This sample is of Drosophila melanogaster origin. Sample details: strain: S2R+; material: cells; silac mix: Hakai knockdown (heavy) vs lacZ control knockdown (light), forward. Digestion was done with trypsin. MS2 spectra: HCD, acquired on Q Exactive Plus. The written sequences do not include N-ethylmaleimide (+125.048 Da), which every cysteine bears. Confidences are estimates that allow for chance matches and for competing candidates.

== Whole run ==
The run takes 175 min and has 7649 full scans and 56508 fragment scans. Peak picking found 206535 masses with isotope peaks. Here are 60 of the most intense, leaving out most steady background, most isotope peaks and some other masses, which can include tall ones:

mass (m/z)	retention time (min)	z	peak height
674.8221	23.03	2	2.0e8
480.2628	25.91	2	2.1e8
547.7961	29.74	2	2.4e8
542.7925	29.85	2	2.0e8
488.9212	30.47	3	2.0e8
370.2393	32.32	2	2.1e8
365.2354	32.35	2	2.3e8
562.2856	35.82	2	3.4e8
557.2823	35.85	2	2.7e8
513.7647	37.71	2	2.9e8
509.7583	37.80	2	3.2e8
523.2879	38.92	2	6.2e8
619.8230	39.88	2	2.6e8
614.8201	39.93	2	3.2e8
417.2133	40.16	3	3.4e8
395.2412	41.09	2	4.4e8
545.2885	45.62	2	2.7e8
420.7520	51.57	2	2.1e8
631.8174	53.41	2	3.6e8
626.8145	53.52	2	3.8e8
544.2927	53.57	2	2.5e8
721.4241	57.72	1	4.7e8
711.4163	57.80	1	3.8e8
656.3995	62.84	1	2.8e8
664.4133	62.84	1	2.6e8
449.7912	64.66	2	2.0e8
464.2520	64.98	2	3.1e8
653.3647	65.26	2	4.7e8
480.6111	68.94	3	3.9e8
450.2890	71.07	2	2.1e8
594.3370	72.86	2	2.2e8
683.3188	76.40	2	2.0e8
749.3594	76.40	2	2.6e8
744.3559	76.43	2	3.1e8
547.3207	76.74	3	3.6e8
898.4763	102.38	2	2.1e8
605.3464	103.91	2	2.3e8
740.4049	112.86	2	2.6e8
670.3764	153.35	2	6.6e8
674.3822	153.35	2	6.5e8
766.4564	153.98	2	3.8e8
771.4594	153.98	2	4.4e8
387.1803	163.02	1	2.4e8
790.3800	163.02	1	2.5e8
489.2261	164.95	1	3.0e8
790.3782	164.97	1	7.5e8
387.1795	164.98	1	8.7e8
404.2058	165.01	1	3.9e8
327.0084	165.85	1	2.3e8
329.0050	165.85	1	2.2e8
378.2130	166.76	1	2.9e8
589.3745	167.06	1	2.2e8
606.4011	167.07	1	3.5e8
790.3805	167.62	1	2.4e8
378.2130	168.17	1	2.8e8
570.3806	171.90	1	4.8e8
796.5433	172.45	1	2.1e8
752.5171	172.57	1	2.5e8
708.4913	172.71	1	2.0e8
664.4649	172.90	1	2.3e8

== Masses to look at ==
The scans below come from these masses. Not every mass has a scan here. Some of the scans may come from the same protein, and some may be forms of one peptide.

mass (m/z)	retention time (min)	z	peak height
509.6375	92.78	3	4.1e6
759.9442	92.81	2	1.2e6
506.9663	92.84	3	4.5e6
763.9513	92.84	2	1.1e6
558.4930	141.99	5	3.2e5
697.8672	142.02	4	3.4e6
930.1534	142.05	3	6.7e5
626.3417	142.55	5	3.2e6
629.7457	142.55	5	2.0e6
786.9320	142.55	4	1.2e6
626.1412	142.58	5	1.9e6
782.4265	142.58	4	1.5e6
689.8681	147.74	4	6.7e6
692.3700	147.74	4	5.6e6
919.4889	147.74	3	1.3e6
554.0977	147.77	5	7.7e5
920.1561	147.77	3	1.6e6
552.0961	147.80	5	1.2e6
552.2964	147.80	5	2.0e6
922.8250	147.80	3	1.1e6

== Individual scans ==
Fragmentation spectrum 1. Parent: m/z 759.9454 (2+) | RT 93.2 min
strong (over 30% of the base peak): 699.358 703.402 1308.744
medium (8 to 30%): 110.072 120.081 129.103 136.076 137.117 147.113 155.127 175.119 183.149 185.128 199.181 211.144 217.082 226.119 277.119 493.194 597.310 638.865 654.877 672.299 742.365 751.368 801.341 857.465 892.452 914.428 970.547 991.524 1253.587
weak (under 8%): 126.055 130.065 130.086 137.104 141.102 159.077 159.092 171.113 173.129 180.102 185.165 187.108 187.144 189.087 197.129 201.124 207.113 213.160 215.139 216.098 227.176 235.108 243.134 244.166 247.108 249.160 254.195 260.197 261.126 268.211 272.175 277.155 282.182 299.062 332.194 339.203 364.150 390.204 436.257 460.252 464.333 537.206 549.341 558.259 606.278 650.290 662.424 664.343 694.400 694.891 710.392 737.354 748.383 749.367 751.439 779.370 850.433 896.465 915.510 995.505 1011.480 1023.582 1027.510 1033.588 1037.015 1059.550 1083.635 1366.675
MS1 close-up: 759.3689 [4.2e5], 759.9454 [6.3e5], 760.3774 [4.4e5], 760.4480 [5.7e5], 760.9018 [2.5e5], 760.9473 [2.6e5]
What each peak is: immonium H at 110.072, immonium F at 120.081, y1-H2O at 129.103, y1-NH3 at 130.086, y1 at 147.113, a2 at 183.149, b2 at 211.144, y3 at 332.194, PQL internal at 339.203, b4 at 436.257, y4 at 460.252, b5 at 549.341, y5 at 597.310, y11++ at 654.877, b6 at 662.424, y12-NH3++ at 694.891, y12++ at 703.402, y6 at 710.392, y7 at 857.465, y8 at 970.547, y9 at 1083.635, y11 at 1308.744
Best candidate: LPPQLLFIHQGQK
Match probability: 99%
Next best: none in contention
Protein: Glutamate-rich WD repeat-containing protein 1 (l(2)09851, Q8SYL1)

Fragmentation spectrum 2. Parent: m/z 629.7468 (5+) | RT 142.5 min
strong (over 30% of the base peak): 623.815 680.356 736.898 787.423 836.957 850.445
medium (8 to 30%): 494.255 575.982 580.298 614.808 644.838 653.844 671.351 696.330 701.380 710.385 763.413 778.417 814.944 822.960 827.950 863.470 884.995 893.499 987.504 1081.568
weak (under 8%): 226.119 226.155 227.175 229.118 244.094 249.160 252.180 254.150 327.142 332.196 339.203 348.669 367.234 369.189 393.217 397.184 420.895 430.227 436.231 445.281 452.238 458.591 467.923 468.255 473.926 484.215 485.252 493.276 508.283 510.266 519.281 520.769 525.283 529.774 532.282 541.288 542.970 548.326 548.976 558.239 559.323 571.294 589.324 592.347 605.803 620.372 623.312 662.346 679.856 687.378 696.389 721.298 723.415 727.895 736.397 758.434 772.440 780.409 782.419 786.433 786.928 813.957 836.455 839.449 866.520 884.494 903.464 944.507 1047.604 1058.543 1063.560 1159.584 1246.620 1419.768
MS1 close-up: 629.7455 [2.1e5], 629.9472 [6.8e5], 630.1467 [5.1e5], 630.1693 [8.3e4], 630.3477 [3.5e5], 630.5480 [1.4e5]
What each peak is: PQ internal at 226.119, LL internal at 227.175, PGV internal at 254.150, y2 at 332.196, PQL internal at 339.203, LPGV internal at 367.234, STAH internal at 397.184, b10+++ at 436.231, y3 at 445.281, b11+++ at 473.926, y8-H2O++ at 485.252, PQLPG internal at 493.276, y8++ at 494.255, b4 at 508.283, y9-H2O++ at 520.769, b13+++ at 525.283, y9++ at 529.774, b8-H2O++ at 532.282, b8++ at 541.288, y4 at 559.323, y10-H2O++ at 571.294, y16+++ at 575.982, y10++ at 580.298, PQLPGV internal at 592.347, y11-H2O++ at 614.808, y11++ at 623.815, b10-H2O++ at 644.838, b10++ at 653.844, y12-H2O++ at 671.351, y12++ at 680.356, b18+++ at 696.389, b11-H2O++ at 701.380, b11++ at 710.385, y13-H2O++ at 727.895, y13++ at 736.898, b6 at 758.434, y6 at 763.413, b13-H2O++ at 778.417, y14++ at 786.433, precursor++++ at 786.928, b13++ at 787.423, y15++ at 814.944, b14-H2O++ at 827.950, b14++ at 836.957, y7 at 850.445, y16++ at 863.470, b15-H2O++ at 884.494, b15-H2O++ iso1 at 884.995, b15++ at 893.499, b7 at 944.507, y8 at 987.504, y9 at 1058.543, b8-H2O at 1063.560, b8 at 1081.568, y10 at 1159.584, y11 at 1246.620, b11 at 1419.768
Best candidate: EIK(+8.01)ELHWHPQLPGVLLSTAHSGFNIFR(+10.01)
Match probability: 99%
Next best: none in contention
Protein: Glutamate-rich WD repeat-containing protein 1 (l(2)09851, Q8SYL1)

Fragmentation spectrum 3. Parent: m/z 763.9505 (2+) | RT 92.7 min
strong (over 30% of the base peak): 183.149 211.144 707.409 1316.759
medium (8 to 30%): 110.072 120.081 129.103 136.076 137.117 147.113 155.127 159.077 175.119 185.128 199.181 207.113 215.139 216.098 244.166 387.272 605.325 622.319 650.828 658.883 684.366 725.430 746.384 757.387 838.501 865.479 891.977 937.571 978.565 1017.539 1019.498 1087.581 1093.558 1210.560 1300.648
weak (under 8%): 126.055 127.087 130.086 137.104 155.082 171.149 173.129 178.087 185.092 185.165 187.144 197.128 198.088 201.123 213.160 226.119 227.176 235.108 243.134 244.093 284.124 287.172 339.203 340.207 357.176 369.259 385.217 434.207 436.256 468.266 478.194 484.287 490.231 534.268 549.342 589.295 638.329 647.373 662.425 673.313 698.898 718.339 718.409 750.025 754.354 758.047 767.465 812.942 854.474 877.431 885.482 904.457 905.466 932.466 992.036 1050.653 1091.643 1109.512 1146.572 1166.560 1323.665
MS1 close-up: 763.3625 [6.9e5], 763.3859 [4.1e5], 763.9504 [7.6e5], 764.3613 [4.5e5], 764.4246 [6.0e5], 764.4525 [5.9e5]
Compared with scan 1, the neutral mass is about 8.01 Da heavier. The peaks in common include that scan's b2, b4, b5 and b6. Moved by the same mass: scan 1's y1 to 155.127, y3 to 340.207, y4 to 468.266, y5 to 605.325, y6 to 718.409.
What each peak is: immonium H at 110.072, immonium F at 120.081, y1-H2O at 137.117, y1 at 155.127, a2 at 183.149, b2 at 211.144, PQL internal at 339.203, y3 at 340.207, b4 at 436.256, y4 at 468.266, b5 at 549.342, y5 at 605.325, y11++ at 658.883, b6 at 662.425, y12-NH3++ at 698.898, y12++ at 707.409, y6 at 718.409, y7 at 865.479, y8 at 978.565, y9 at 1091.643, y11 at 1316.759
Best candidate: LPPQLLFIHQGQK(+8.01)
Match probability: 99%
Next best: none in contention
Protein: Glutamate-rich WD repeat-containing protein 1 (l(2)09851, Q8SYL1)

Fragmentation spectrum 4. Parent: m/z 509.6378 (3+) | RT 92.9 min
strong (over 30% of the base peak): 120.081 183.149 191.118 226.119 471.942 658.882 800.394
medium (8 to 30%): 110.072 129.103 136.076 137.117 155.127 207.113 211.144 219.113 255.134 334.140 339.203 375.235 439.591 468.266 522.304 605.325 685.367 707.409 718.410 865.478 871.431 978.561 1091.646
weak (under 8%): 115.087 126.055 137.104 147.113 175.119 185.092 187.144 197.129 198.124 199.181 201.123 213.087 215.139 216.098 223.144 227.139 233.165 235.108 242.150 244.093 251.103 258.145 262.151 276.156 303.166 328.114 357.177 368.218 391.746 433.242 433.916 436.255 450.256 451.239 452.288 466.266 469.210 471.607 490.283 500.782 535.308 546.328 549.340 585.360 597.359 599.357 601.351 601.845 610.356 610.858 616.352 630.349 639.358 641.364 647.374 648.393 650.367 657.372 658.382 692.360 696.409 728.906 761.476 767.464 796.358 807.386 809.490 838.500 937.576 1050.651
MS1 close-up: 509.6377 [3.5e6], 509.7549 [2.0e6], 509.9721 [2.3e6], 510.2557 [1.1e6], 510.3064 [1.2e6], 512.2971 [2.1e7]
Same neutral mass as scan 3, in a different charge state and at about the same time. Recurring here: scan 3's y4, y5, y6, y7, y8, y9, y11++ and y12++.
What each peak is: immonium H at 110.072, immonium F at 120.081, y1-H2O at 137.117, y1 at 155.127, a2 at 183.149, b2 at 211.144, y5++ at 303.166, PQL internal at 339.203, y7++ at 433.242, b4 at 436.255, y11+++ at 439.591, y4-H2O at 450.256, y4-NH3 at 451.239, PQLL internal at 452.288, y4 at 468.266, y12+++ at 471.942, y9++ at 546.328, b5 at 549.340, PQLLF internal at 599.357, y10-NH3++ at 601.845, y5 at 605.325, y10++ at 610.356, y10++ iso1 at 610.858, y11-NH3++ at 650.367, y11++ at 658.882, PPQLLF internal at 696.409, y12++ at 707.409, y6 at 718.410, b7 at 809.490, y7 at 865.478, y8 at 978.561, y9 at 1091.646
Best candidate: LPPQLLFIHQGQK(+8.01)
Match probability: 99%
Next best: none in contention
Protein: Glutamate-rich WD repeat-containing protein 1 (l(2)09851, Q8SYL1)

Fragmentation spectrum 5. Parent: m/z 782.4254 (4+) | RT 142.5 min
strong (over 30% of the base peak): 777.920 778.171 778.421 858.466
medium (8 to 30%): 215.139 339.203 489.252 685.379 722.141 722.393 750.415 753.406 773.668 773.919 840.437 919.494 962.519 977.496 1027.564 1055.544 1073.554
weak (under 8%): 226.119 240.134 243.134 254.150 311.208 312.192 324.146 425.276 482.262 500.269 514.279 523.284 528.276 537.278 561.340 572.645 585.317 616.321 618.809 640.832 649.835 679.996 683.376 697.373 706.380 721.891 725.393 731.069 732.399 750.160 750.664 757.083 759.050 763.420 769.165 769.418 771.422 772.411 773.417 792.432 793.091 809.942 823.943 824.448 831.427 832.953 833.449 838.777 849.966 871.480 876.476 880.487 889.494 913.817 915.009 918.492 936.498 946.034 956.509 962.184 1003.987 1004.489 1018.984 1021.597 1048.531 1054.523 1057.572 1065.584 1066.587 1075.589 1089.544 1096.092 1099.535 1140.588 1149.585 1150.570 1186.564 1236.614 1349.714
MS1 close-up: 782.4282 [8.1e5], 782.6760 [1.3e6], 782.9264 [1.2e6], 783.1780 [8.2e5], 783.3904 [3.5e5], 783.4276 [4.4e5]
What each peak is: a2 at 215.139, PQ internal at 226.119, b2 at 243.134, PGV internal at 254.150, HW internal at 324.146, PQL internal at 339.203, b4-H2O at 482.262, y8++ at 489.252, b4 at 500.269, b8-H2O++ at 528.276, b8++ at 537.278, y16+++ at 572.645, y11++ at 618.809, b10-H2O++ at 640.832, b10++ at 649.835, y19+++ at 685.379, b11-H2O++ at 697.373, b11++ at 706.380, y25++++ at 721.891, y25++++ iso1 at 722.141, y25++++ iso2 at 722.393, y20+++ at 731.069, b6-H2O at 732.399, y26++++ at 750.160, b6 at 750.415, y6 at 753.406, precursor-H2O++++ at 777.920, precursor-NH3++++ at 778.171, precursor-NH3++++ iso1 at 778.421, y21+++ at 793.091, y15++ at 809.942, b14-H2O++ at 823.943, b14-H2O++ iso1 at 824.448, b14++ at 832.953, b14++ iso1 at 833.449, y22+++ at 838.777, y7 at 840.437, y16++ at 858.466, y23+++ at 876.476, b15-H2O++ at 880.487, b15++ at 889.494, y17++ at 915.009, b7-H2O at 918.492, y24+++ at 919.494, b7 at 936.498, b16++ at 946.034, y25+++ at 962.184, y25+++ iso1 at 962.519, y8 at 977.496, y19++ at 1027.564, y9 at 1048.531, b8-H2O at 1055.544, b19-H2O++ at 1066.587, b8 at 1073.554, b19++ at 1075.589, y20++ at 1096.092, y10 at 1149.585, y11 at 1236.614
Best candidate: EIKELHWHPQLPGVLLSTAHSGFNIFR
Match probability: 99%
Next best: none in contention
Protein: Glutamate-rich WD repeat-containing protein 1 (l(2)09851, Q8SYL1)

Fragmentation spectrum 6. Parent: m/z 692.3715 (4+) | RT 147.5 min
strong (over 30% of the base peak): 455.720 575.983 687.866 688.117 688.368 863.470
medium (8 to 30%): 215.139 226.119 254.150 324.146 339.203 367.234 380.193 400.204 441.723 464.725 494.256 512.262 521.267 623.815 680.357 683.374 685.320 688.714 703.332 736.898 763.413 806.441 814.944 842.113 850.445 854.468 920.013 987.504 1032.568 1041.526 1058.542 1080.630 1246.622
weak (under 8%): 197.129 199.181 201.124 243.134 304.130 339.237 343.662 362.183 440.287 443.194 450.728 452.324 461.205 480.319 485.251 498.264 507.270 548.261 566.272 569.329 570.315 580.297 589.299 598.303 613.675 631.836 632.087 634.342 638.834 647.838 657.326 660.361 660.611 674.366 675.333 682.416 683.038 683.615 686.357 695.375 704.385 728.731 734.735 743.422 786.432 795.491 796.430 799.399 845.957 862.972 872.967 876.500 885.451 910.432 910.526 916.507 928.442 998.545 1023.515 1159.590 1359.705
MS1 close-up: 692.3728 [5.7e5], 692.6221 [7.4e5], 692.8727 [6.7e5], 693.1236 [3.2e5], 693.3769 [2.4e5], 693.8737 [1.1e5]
Against scan 5, the neutral mass is about 360.22 Da lighter. Recurring here: that scan's b2. Shifted by that mass, divided by the ion's charge: that scan's y25+++ to 842.113 (y22+++ here), y25++++ to 631.836 (y22++++ here).
What each peak is: LS internal at 201.124, a2 at 215.139, PQ internal at 226.119, b2 at 243.134, PGV internal at 254.150, HW internal at 324.146, PQL internal at 339.203, b3-H2O at 362.183, LPGV internal at 367.234, b3 at 380.193, b7-H2O++ at 455.720, HWH internal at 461.205, b7++ at 464.725, PGVLL internal at 480.319, y8-H2O++ at 485.251, y8++ at 494.256, b8-H2O++ at 512.262, b8++ at 521.267, b4-H2O at 548.261, b4 at 566.272, b15+++ at 570.315, y16+++ at 575.983, y10++ at 580.297, b10-H2O++ at 589.299, b10++ at 598.303, y17+++ at 613.675, y11++ at 623.815, y22++++ at 631.836, y22++++ iso1 at 632.087, b11-H2O++ at 638.834, b11++ at 647.838, a5 at 675.333, y12++ at 680.357, b5-H2O at 685.320, precursor-H2O++++ at 687.866, precursor-NH3++++ at 688.117, precursor-NH3++++ iso1 at 688.368, y19+++ at 688.714, b12-H2O++ at 695.375, b5 at 703.332, b12++ at 704.385, y13++ at 736.898, y6 at 763.413, y14++ at 786.432, y21+++ at 796.430, y15++ at 814.944, y22+++ at 842.113, b15-H2O++ at 845.957, y7 at 850.445, y16-H2O++ at 854.468, y16++ at 863.470, b7-H2O at 910.432, y17++ at 920.013, b7 at 928.442, y8 at 987.504, b8-H2O at 1023.515, y19++ at 1032.568, b8 at 1041.526, y9 at 1058.542, y10 at 1159.590, y11 at 1246.622, y12 at 1359.705
Best candidate: ELHWHPQLPGVLLSTAHSGFNIFR(+10.01)
Match probability: 99%
Next best: none in contention
Protein: Glutamate-rich WD repeat-containing protein 1 (l(2)09851, Q8SYL1)

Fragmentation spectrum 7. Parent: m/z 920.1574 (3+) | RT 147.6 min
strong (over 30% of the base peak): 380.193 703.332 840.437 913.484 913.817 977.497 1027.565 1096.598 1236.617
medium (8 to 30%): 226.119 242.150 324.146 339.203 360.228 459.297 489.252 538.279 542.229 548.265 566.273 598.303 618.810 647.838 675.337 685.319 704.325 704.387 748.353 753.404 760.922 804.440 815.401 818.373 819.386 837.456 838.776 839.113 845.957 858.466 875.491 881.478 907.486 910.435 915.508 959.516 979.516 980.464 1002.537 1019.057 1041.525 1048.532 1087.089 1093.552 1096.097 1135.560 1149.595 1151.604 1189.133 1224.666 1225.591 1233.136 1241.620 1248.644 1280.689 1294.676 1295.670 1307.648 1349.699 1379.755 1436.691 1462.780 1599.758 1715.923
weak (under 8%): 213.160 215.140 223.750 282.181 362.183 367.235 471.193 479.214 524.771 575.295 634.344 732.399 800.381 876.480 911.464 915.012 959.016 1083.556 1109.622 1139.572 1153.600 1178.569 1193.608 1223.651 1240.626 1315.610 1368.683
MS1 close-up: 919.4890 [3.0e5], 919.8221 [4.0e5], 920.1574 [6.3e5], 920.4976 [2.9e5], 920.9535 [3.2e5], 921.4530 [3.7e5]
What each peak is: VL internal at 213.160, a2 at 215.140, PQ internal at 226.119, QL internal at 242.150, HW internal at 324.146, PQL internal at 339.203, b3-H2O at 362.183, LPGV internal at 367.235, b3 at 380.193, y8++ at 489.252, y9++ at 524.771, a4 at 538.279, b4-H2O at 548.265, b4 at 566.273, y10++ at 575.295, b10++ at 598.303, y11++ at 618.810, b11++ at 647.838, a5 at 675.337, b5-H2O at 685.319, b5 at 703.332, b12++ at 704.387, y6 at 753.404, b13++ at 760.922, b6 at 800.381, b14++ at 804.440, y22+++ at 838.776, y22+++ iso1 at 839.113, y7 at 840.437, b15-H2O++ at 845.957, y16++ at 858.466, b16-H2O++ at 881.478, b7-H2O at 910.435, precursor-H2O+++ at 913.484, precursor-NH3+++ at 913.817, y17++ at 915.012, y17++ iso1 at 915.508, b17++ at 959.016, b17++ iso1 at 959.516, y8 at 977.497, b18++ at 1002.537, y19-NH3++ at 1019.057, y19++ at 1027.565, b8 at 1041.525, y9 at 1048.532, y20-H2O++ at 1087.089, y20++ at 1096.097, y20++ iso1 at 1096.598, b10-NH3 at 1178.569, y21++ at 1189.133, y11 at 1236.617, b11 at 1294.676, b11 iso1 at 1295.670, y12 at 1349.699, y13 at 1462.780, y16 at 1715.923
Best candidate: ELHWHPQLPGVLLSTAHSGFNIFR picked at isotope +2
Match probability: 99%
Next best: none in contention
Protein: Glutamate-rich WD repeat-containing protein 1 (l(2)09851, Q8SYL1)

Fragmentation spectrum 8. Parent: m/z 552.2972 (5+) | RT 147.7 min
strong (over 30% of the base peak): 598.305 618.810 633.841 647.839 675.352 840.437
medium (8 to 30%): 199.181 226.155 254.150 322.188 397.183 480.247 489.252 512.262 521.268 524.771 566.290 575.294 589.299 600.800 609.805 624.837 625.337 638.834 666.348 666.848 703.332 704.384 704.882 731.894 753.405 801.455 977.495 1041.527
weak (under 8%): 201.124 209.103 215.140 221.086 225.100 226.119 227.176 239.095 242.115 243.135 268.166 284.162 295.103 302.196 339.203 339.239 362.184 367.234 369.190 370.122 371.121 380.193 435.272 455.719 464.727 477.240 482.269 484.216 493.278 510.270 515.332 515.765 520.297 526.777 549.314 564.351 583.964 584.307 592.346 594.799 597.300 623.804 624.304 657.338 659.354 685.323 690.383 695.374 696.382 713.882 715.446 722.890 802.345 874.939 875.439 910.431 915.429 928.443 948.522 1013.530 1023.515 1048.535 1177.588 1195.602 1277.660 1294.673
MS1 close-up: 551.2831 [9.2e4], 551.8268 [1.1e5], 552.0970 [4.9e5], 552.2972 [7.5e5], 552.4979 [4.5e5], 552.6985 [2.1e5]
What each peak is: LL-CO internal at 199.181, LS internal at 201.124, AH internal at 209.103, a2 at 215.140, HS internal at 225.100, PQ internal at 226.119, LL internal at 227.176, b2 at 243.135, PGV internal at 254.150, LPG internal at 268.166, y2 at 322.188, PQL internal at 339.203, b3-H2O at 362.184, LPGV internal at 367.234, b3 at 380.193, STAH internal at 397.183, y3 at 435.272, b7-H2O++ at 455.719, b7++ at 464.727, y8-H2O++ at 480.247, y8++ at 489.252, PQLPG internal at 493.278, b8-H2O++ at 512.262, y9-H2O++ at 515.765, b8++ at 521.268, y9++ at 524.771, y4 at 549.314, y10-H2O++ at 566.290, y10++ at 575.294, b10-H2O++ at 589.299, PQLPGV internal at 592.346, b10++ at 598.305, y11-H2O++ at 609.805, y11++ at 618.810, b11-H2O++ at 638.834, b11++ at 647.839, y12-H2O++ at 666.348, y12-H2O++ iso1 at 666.848, y12++ at 675.352, b5-H2O at 685.323, b12-H2O++ at 695.374, y5 at 696.382, b5 at 703.332, b12++ at 704.384, b12++ iso1 at 704.882, y13-H2O++ at 722.890, y13++ at 731.894, y6 at 753.405, y7 at 840.437, b7-H2O at 910.431, b7 at 928.443, y8 at 977.495, a8 at 1013.530, b8-H2O at 1023.515, b8 at 1041.527, y9 at 1048.535, b10-H2O at 1177.588, b10 at 1195.602, b11 at 1294.673
Best candidate: ELHWHPQLPGVLLSTAHSGFNIFR picked at isotope +1
Match probability: 99%
Next best: none in contention
Protein: Glutamate-rich WD repeat-containing protein 1 (l(2)09851, Q8SYL1)

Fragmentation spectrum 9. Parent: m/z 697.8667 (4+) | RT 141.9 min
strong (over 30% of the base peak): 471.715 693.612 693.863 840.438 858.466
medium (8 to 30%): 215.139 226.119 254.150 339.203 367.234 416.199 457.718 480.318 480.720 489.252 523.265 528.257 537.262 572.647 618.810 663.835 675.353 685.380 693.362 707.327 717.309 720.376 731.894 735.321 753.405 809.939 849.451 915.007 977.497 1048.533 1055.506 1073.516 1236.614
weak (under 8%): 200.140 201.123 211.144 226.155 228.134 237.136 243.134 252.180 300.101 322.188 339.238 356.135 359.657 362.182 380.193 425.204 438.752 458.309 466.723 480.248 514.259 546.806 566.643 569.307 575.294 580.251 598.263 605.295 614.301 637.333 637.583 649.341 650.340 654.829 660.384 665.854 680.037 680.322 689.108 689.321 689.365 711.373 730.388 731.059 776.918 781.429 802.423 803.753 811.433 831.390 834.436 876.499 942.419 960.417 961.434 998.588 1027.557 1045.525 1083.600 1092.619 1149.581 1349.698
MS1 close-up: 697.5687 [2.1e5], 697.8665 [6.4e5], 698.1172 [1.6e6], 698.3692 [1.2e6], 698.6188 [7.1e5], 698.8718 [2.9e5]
Relative to scan 6, this peptide measures about 21.98 Da heavier. Shared peaks include scan 6's b2 and b3. Shifted by that mass, divided by the ion's charge: that scan's y21+++ to 803.753, y22++++ to 637.333.
What each peak is: NI-CO internal at 200.140, LS internal at 201.123, LP internal at 211.144, a2 at 215.139, PQ internal at 226.119, NI internal at 228.134, b2 at 243.134, PGV internal at 254.150, y2 at 322.188, PQL internal at 339.203, HW(+31.99) internal at 356.135, b3-H2O at 362.182, LPGV internal at 367.234, b3 at 380.193, b7-H2O++ at 471.715, y8-H2O++ at 480.248, PGVLL internal at 480.318, b7++ at 480.720, y8++ at 489.252, b8-H2O++ at 528.257, b8++ at 537.262, y16+++ at 572.647, y10++ at 575.294, b4-H2O at 580.251, b4 at 598.263, b10-H2O++ at 605.295, b10++ at 614.301, y11++ at 618.810, y22++++ at 637.333, y22++++ iso1 at 637.583, b17+++ at 650.340, b11-H2O++ at 654.829, b11++ at 663.835, y12++ at 675.353, y19+++ at 685.380, precursor-H2O++++ at 693.362, precursor-NH3++++ at 693.612, precursor-NH3++++ iso1 at 693.863, a5 at 707.327, b12-H2O++ at 711.373, b5-H2O at 717.309, b12++ at 720.376, y20+++ at 731.059, y13++ at 731.894, b5 at 735.321, y6 at 753.405, b13++ at 776.918, y14++ at 781.429, y21+++ at 803.753, y15++ at 809.939, b14-H2O++ at 811.433, y7 at 840.438, y16++ at 858.466, y17++ at 915.007, b7-H2O at 942.419, y8 at 977.497, y19++ at 1027.557, a8 at 1045.525, y9 at 1048.533, b8-H2O at 1055.506, b8 at 1073.516, y10 at 1149.581, y11 at 1236.614, y12 at 1349.698
Best candidate: ELHW(+31.99)HPQLPGVLLSTAHSGFNIFR
Match probability: 90%
Next best: none in contention
Protein: Glutamate-rich WD repeat-containing protein 1 (l(2)09851, Q8SYL1)

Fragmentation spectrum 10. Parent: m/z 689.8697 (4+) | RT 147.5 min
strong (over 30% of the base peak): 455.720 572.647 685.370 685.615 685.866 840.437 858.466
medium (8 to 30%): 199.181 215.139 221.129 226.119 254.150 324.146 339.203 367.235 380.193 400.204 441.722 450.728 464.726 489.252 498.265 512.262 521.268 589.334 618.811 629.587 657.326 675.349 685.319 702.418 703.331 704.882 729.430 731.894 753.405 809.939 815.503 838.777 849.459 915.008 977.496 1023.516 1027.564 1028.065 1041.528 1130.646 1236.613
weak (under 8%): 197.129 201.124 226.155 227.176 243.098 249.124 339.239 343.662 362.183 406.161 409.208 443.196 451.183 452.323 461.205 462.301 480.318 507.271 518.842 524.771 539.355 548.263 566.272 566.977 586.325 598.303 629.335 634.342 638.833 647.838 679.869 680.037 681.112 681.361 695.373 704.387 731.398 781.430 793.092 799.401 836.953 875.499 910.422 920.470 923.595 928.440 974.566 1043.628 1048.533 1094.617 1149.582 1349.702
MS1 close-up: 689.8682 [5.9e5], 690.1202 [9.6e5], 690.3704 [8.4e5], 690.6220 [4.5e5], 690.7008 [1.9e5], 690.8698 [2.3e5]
Compared with scan 6, this peptide measures about 10.01 Da lighter. Shared peaks include scan 6's b5, b7, b7++, b8, b8++, b10++, b11++ and b12++. Moved by the same mass, divided by the ion's charge: scan 6's y6 to 753.405, y7 to 840.437, y8 to 977.496, y8++ to 489.252, y9 to 1048.533.
What each peak is: LL-CO internal at 199.181, LS internal at 201.124, a2 at 215.139, PQ internal at 226.119, LL internal at 227.176, PGV internal at 254.150, HW internal at 324.146, PQL internal at 339.203, b3-H2O at 362.183, LPGV internal at 367.235, b3 at 380.193, b7-H2O++ at 455.720, HWH internal at 461.205, b7++ at 464.726, PGVLL internal at 480.318, y8++ at 489.252, b8-H2O++ at 512.262, b8++ at 521.268, y9++ at 524.771, b4-H2O at 548.263, b4 at 566.272, y16+++ at 572.647, b10++ at 598.303, y11++ at 618.811, y22++++ at 629.335, y22++++ iso1 at 629.587, b11-H2O++ at 638.833, b11++ at 647.838, y12++ at 675.349, b5-H2O at 685.319, precursor-NH3++++ at 685.615, precursor-NH3++++ iso1 at 685.866, b12-H2O++ at 695.373, b5 at 703.331, b12++ at 704.387, b12++ iso1 at 704.882, y13++ at 731.894, y6 at 753.405, y14++ at 781.430, y21+++ at 793.092, y15++ at 809.939, y22+++ at 838.777, y7 at 840.437, y16-H2O++ at 849.459, y16++ at 858.466, y17++ at 915.008, b7 at 928.440, y8 at 977.496, b8-H2O at 1023.516, y19++ at 1027.564, y19++ iso1 at 1028.065, b8 at 1041.528, y9 at 1048.533, y10 at 1149.582, y11 at 1236.613, y12 at 1349.702
Best candidate: ELHWHPQLPGVLLSTAHSGFNIFR
Match probability: 99%
Next best: none in contention
Protein: Glutamate-rich WD repeat-containing protein 1 (l(2)09851, Q8SYL1)

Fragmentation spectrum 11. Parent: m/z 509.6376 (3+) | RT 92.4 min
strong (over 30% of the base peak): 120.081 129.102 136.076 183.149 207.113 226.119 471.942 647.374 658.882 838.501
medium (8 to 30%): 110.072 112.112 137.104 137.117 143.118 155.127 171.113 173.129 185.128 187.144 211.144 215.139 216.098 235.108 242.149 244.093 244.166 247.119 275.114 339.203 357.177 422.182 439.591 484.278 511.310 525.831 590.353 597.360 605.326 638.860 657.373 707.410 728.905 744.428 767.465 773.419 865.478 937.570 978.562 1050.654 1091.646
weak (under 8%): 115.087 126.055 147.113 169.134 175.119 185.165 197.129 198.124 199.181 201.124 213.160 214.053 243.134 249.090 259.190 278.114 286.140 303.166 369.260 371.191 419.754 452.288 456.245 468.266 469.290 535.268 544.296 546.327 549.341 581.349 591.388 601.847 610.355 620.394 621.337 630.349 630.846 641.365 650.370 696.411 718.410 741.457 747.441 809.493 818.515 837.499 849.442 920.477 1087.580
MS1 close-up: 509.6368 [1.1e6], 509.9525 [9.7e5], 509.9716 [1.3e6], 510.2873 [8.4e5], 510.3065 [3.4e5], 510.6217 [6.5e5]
The same precursor as scan 4 and at about the same time. Recurring here: that scan's y8, y9, y9++, y10++, y11++, y11+++, y12++ and y12+++.
What each peak is: immonium H at 110.072, immonium F at 120.081, y1-H2O at 137.117, y1 at 155.127, a2 at 183.149, b2 at 211.144, y5++ at 303.166, PQL internal at 339.203, y11+++ at 439.591, PQLL internal at 452.288, y4 at 468.266, y12+++ at 471.942, y9++ at 546.327, b5 at 549.341, y10-NH3++ at 601.847, y5 at 605.326, y10++ at 610.355, y11-NH3++ at 650.370, y11++ at 658.882, PPQLLF internal at 696.411, y12++ at 707.410, y6 at 718.410, b7 at 809.493, y7 at 865.478, y8 at 978.562, y9 at 1091.646
Best candidate: LPPQLLFIHQGQK(+8.01)
Match probability: 99%
Next best: none in contention
Protein: Glutamate-rich WD repeat-containing protein 1 (l(2)09851, Q8SYL1)

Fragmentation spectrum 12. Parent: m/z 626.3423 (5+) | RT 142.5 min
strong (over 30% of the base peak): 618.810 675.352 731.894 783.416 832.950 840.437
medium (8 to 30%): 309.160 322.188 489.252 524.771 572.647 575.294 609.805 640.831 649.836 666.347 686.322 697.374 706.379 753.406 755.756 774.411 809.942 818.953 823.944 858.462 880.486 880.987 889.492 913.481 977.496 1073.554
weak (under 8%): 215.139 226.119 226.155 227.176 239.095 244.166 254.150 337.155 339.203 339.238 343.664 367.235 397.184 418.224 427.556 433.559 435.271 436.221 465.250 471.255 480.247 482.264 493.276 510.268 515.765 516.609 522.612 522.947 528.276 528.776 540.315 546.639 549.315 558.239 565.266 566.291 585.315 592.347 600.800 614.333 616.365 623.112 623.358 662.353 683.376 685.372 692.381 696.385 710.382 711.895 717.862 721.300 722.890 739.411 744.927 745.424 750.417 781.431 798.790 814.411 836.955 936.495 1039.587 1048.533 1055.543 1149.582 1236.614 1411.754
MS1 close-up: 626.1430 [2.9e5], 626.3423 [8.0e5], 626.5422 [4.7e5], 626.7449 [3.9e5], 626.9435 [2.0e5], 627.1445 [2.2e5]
What each peak is: a2 at 215.139, PQ internal at 226.119, LL internal at 227.176, PGV internal at 254.150, y2 at 322.188, PQL internal at 339.203, LPGV internal at 367.235, STAH internal at 397.184, b10+++ at 433.559, y3 at 435.271, b11+++ at 471.255, y8-H2O++ at 480.247, b4-H2O at 482.264, y8++ at 489.252, PQLPG internal at 493.276, y9-H2O++ at 515.765, b13+++ at 522.612, b13+++ iso1 at 522.947, y9++ at 524.771, b8-H2O++ at 528.276, b8-H2O++ iso1 at 528.776, y4 at 549.315, y10-H2O++ at 566.291, y16+++ at 572.647, y10++ at 575.294, PQLPGV internal at 592.347, y11-H2O++ at 609.805, y11++ at 618.810, b10-H2O++ at 640.831, b10++ at 649.836, y12-H2O++ at 666.347, y12++ at 675.352, y19+++ at 685.372, y5 at 696.385, b11-H2O++ at 697.374, b11++ at 706.379, y13-H2O++ at 722.890, y13++ at 731.894, b6 at 750.417, y6 at 753.406, b13-H2O++ at 774.411, y14++ at 781.431, b13++ at 783.416, y15++ at 809.942, b14-H2O++ at 823.944, b14++ at 832.950, y7 at 840.437, y16++ at 858.462, b15-H2O++ at 880.486, b15-NH3++ at 880.987, b15++ at 889.492, b7 at 936.495, y8 at 977.496, y9 at 1048.533, b8-H2O at 1055.543, b8 at 1073.554, y10 at 1149.582, y11 at 1236.614, b11 at 1411.754
Best candidate: EIKELHWHPQLPGVLLSTAHSGFNIFR picked at isotope +1
Match probability: 99%
Next best: none in contention
Protein: Glutamate-rich WD repeat-containing protein 1 (l(2)09851, Q8SYL1)

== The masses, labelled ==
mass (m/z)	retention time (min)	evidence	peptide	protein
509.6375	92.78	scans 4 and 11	LPPQLLFIHQGQK(+8.01)	Glutamate-rich WD repeat-containing protein 1 (Q8SYL1)
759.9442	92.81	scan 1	LPPQLLFIHQGQK	Glutamate-rich WD repeat-containing protein 1 (Q8SYL1)
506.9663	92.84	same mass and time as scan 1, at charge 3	LPPQLLFIHQGQK	Glutamate-rich WD repeat-containing protein 1 (Q8SYL1)
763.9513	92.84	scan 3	LPPQLLFIHQGQK(+8.01)	Glutamate-rich WD repeat-containing protein 1 (Q8SYL1)
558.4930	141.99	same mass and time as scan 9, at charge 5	ELHW(+31.99)HPQLPGVLLSTAHSGFNIFR	Glutamate-rich WD repeat-containing protein 1 (Q8SYL1)
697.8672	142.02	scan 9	ELHW(+31.99)HPQLPGVLLSTAHSGFNIFR	Glutamate-rich WD repeat-containing protein 1 (Q8SYL1)
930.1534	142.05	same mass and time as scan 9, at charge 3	ELHW(+31.99)HPQLPGVLLSTAHSGFNIFR	Glutamate-rich WD repeat-containing protein 1 (Q8SYL1)
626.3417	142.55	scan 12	EIKELHWHPQLPGVLLSTAHSGFNIFR picked at isotope +1	Glutamate-rich WD repeat-containing protein 1 (Q8SYL1)
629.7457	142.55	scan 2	EIK(+8.01)ELHWHPQLPGVLLSTAHSGFNIFR(+10.01)	Glutamate-rich WD repeat-containing protein 1 (Q8SYL1)
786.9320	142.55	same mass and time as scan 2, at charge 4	EIK(+8.01)ELHWHPQLPGVLLSTAHSGFNIFR(+10.01)	Glutamate-rich WD repeat-containing protein 1 (Q8SYL1)
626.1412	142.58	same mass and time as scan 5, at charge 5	EIKELHWHPQLPGVLLSTAHSGFNIFR	Glutamate-rich WD repeat-containing protein 1 (Q8SYL1)
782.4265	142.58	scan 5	EIKELHWHPQLPGVLLSTAHSGFNIFR	Glutamate-rich WD repeat-containing protein 1 (Q8SYL1)
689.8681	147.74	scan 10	ELHWHPQLPGVLLSTAHSGFNIFR	Glutamate-rich WD repeat-containing protein 1 (Q8SYL1)
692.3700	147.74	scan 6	ELHWHPQLPGVLLSTAHSGFNIFR(+10.01)	Glutamate-rich WD repeat-containing protein 1 (Q8SYL1)
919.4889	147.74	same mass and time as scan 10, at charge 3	ELHWHPQLPGVLLSTAHSGFNIFR	Glutamate-rich WD repeat-containing protein 1 (Q8SYL1)
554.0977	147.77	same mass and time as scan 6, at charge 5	ELHWHPQLPGVLLSTAHSGFNIFR(+10.01)	Glutamate-rich WD repeat-containing protein 1 (Q8SYL1)
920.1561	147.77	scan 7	ELHWHPQLPGVLLSTAHSGFNIFR picked at isotope +2	Glutamate-rich WD repeat-containing protein 1 (Q8SYL1)
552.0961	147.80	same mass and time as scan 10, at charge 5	ELHWHPQLPGVLLSTAHSGFNIFR	Glutamate-rich WD repeat-containing protein 1 (Q8SYL1)
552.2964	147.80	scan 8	ELHWHPQLPGVLLSTAHSGFNIFR picked at isotope +1	Glutamate-rich WD repeat-containing protein 1 (Q8SYL1)
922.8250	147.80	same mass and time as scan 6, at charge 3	ELHWHPQLPGVLLSTAHSGFNIFR(+10.01)	Glutamate-rich WD repeat-containing protein 1 (Q8SYL1)

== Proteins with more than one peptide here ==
- Scans 1, 2, 3, 4, 5, 6, 7, 8, 9, 10, 11 and 12: 3 peptides of Glutamate-rich WD repeat-containing protein 1 (l(2)09851, Q8SYL1). These scans cover residues 413-452 of its 456 residues.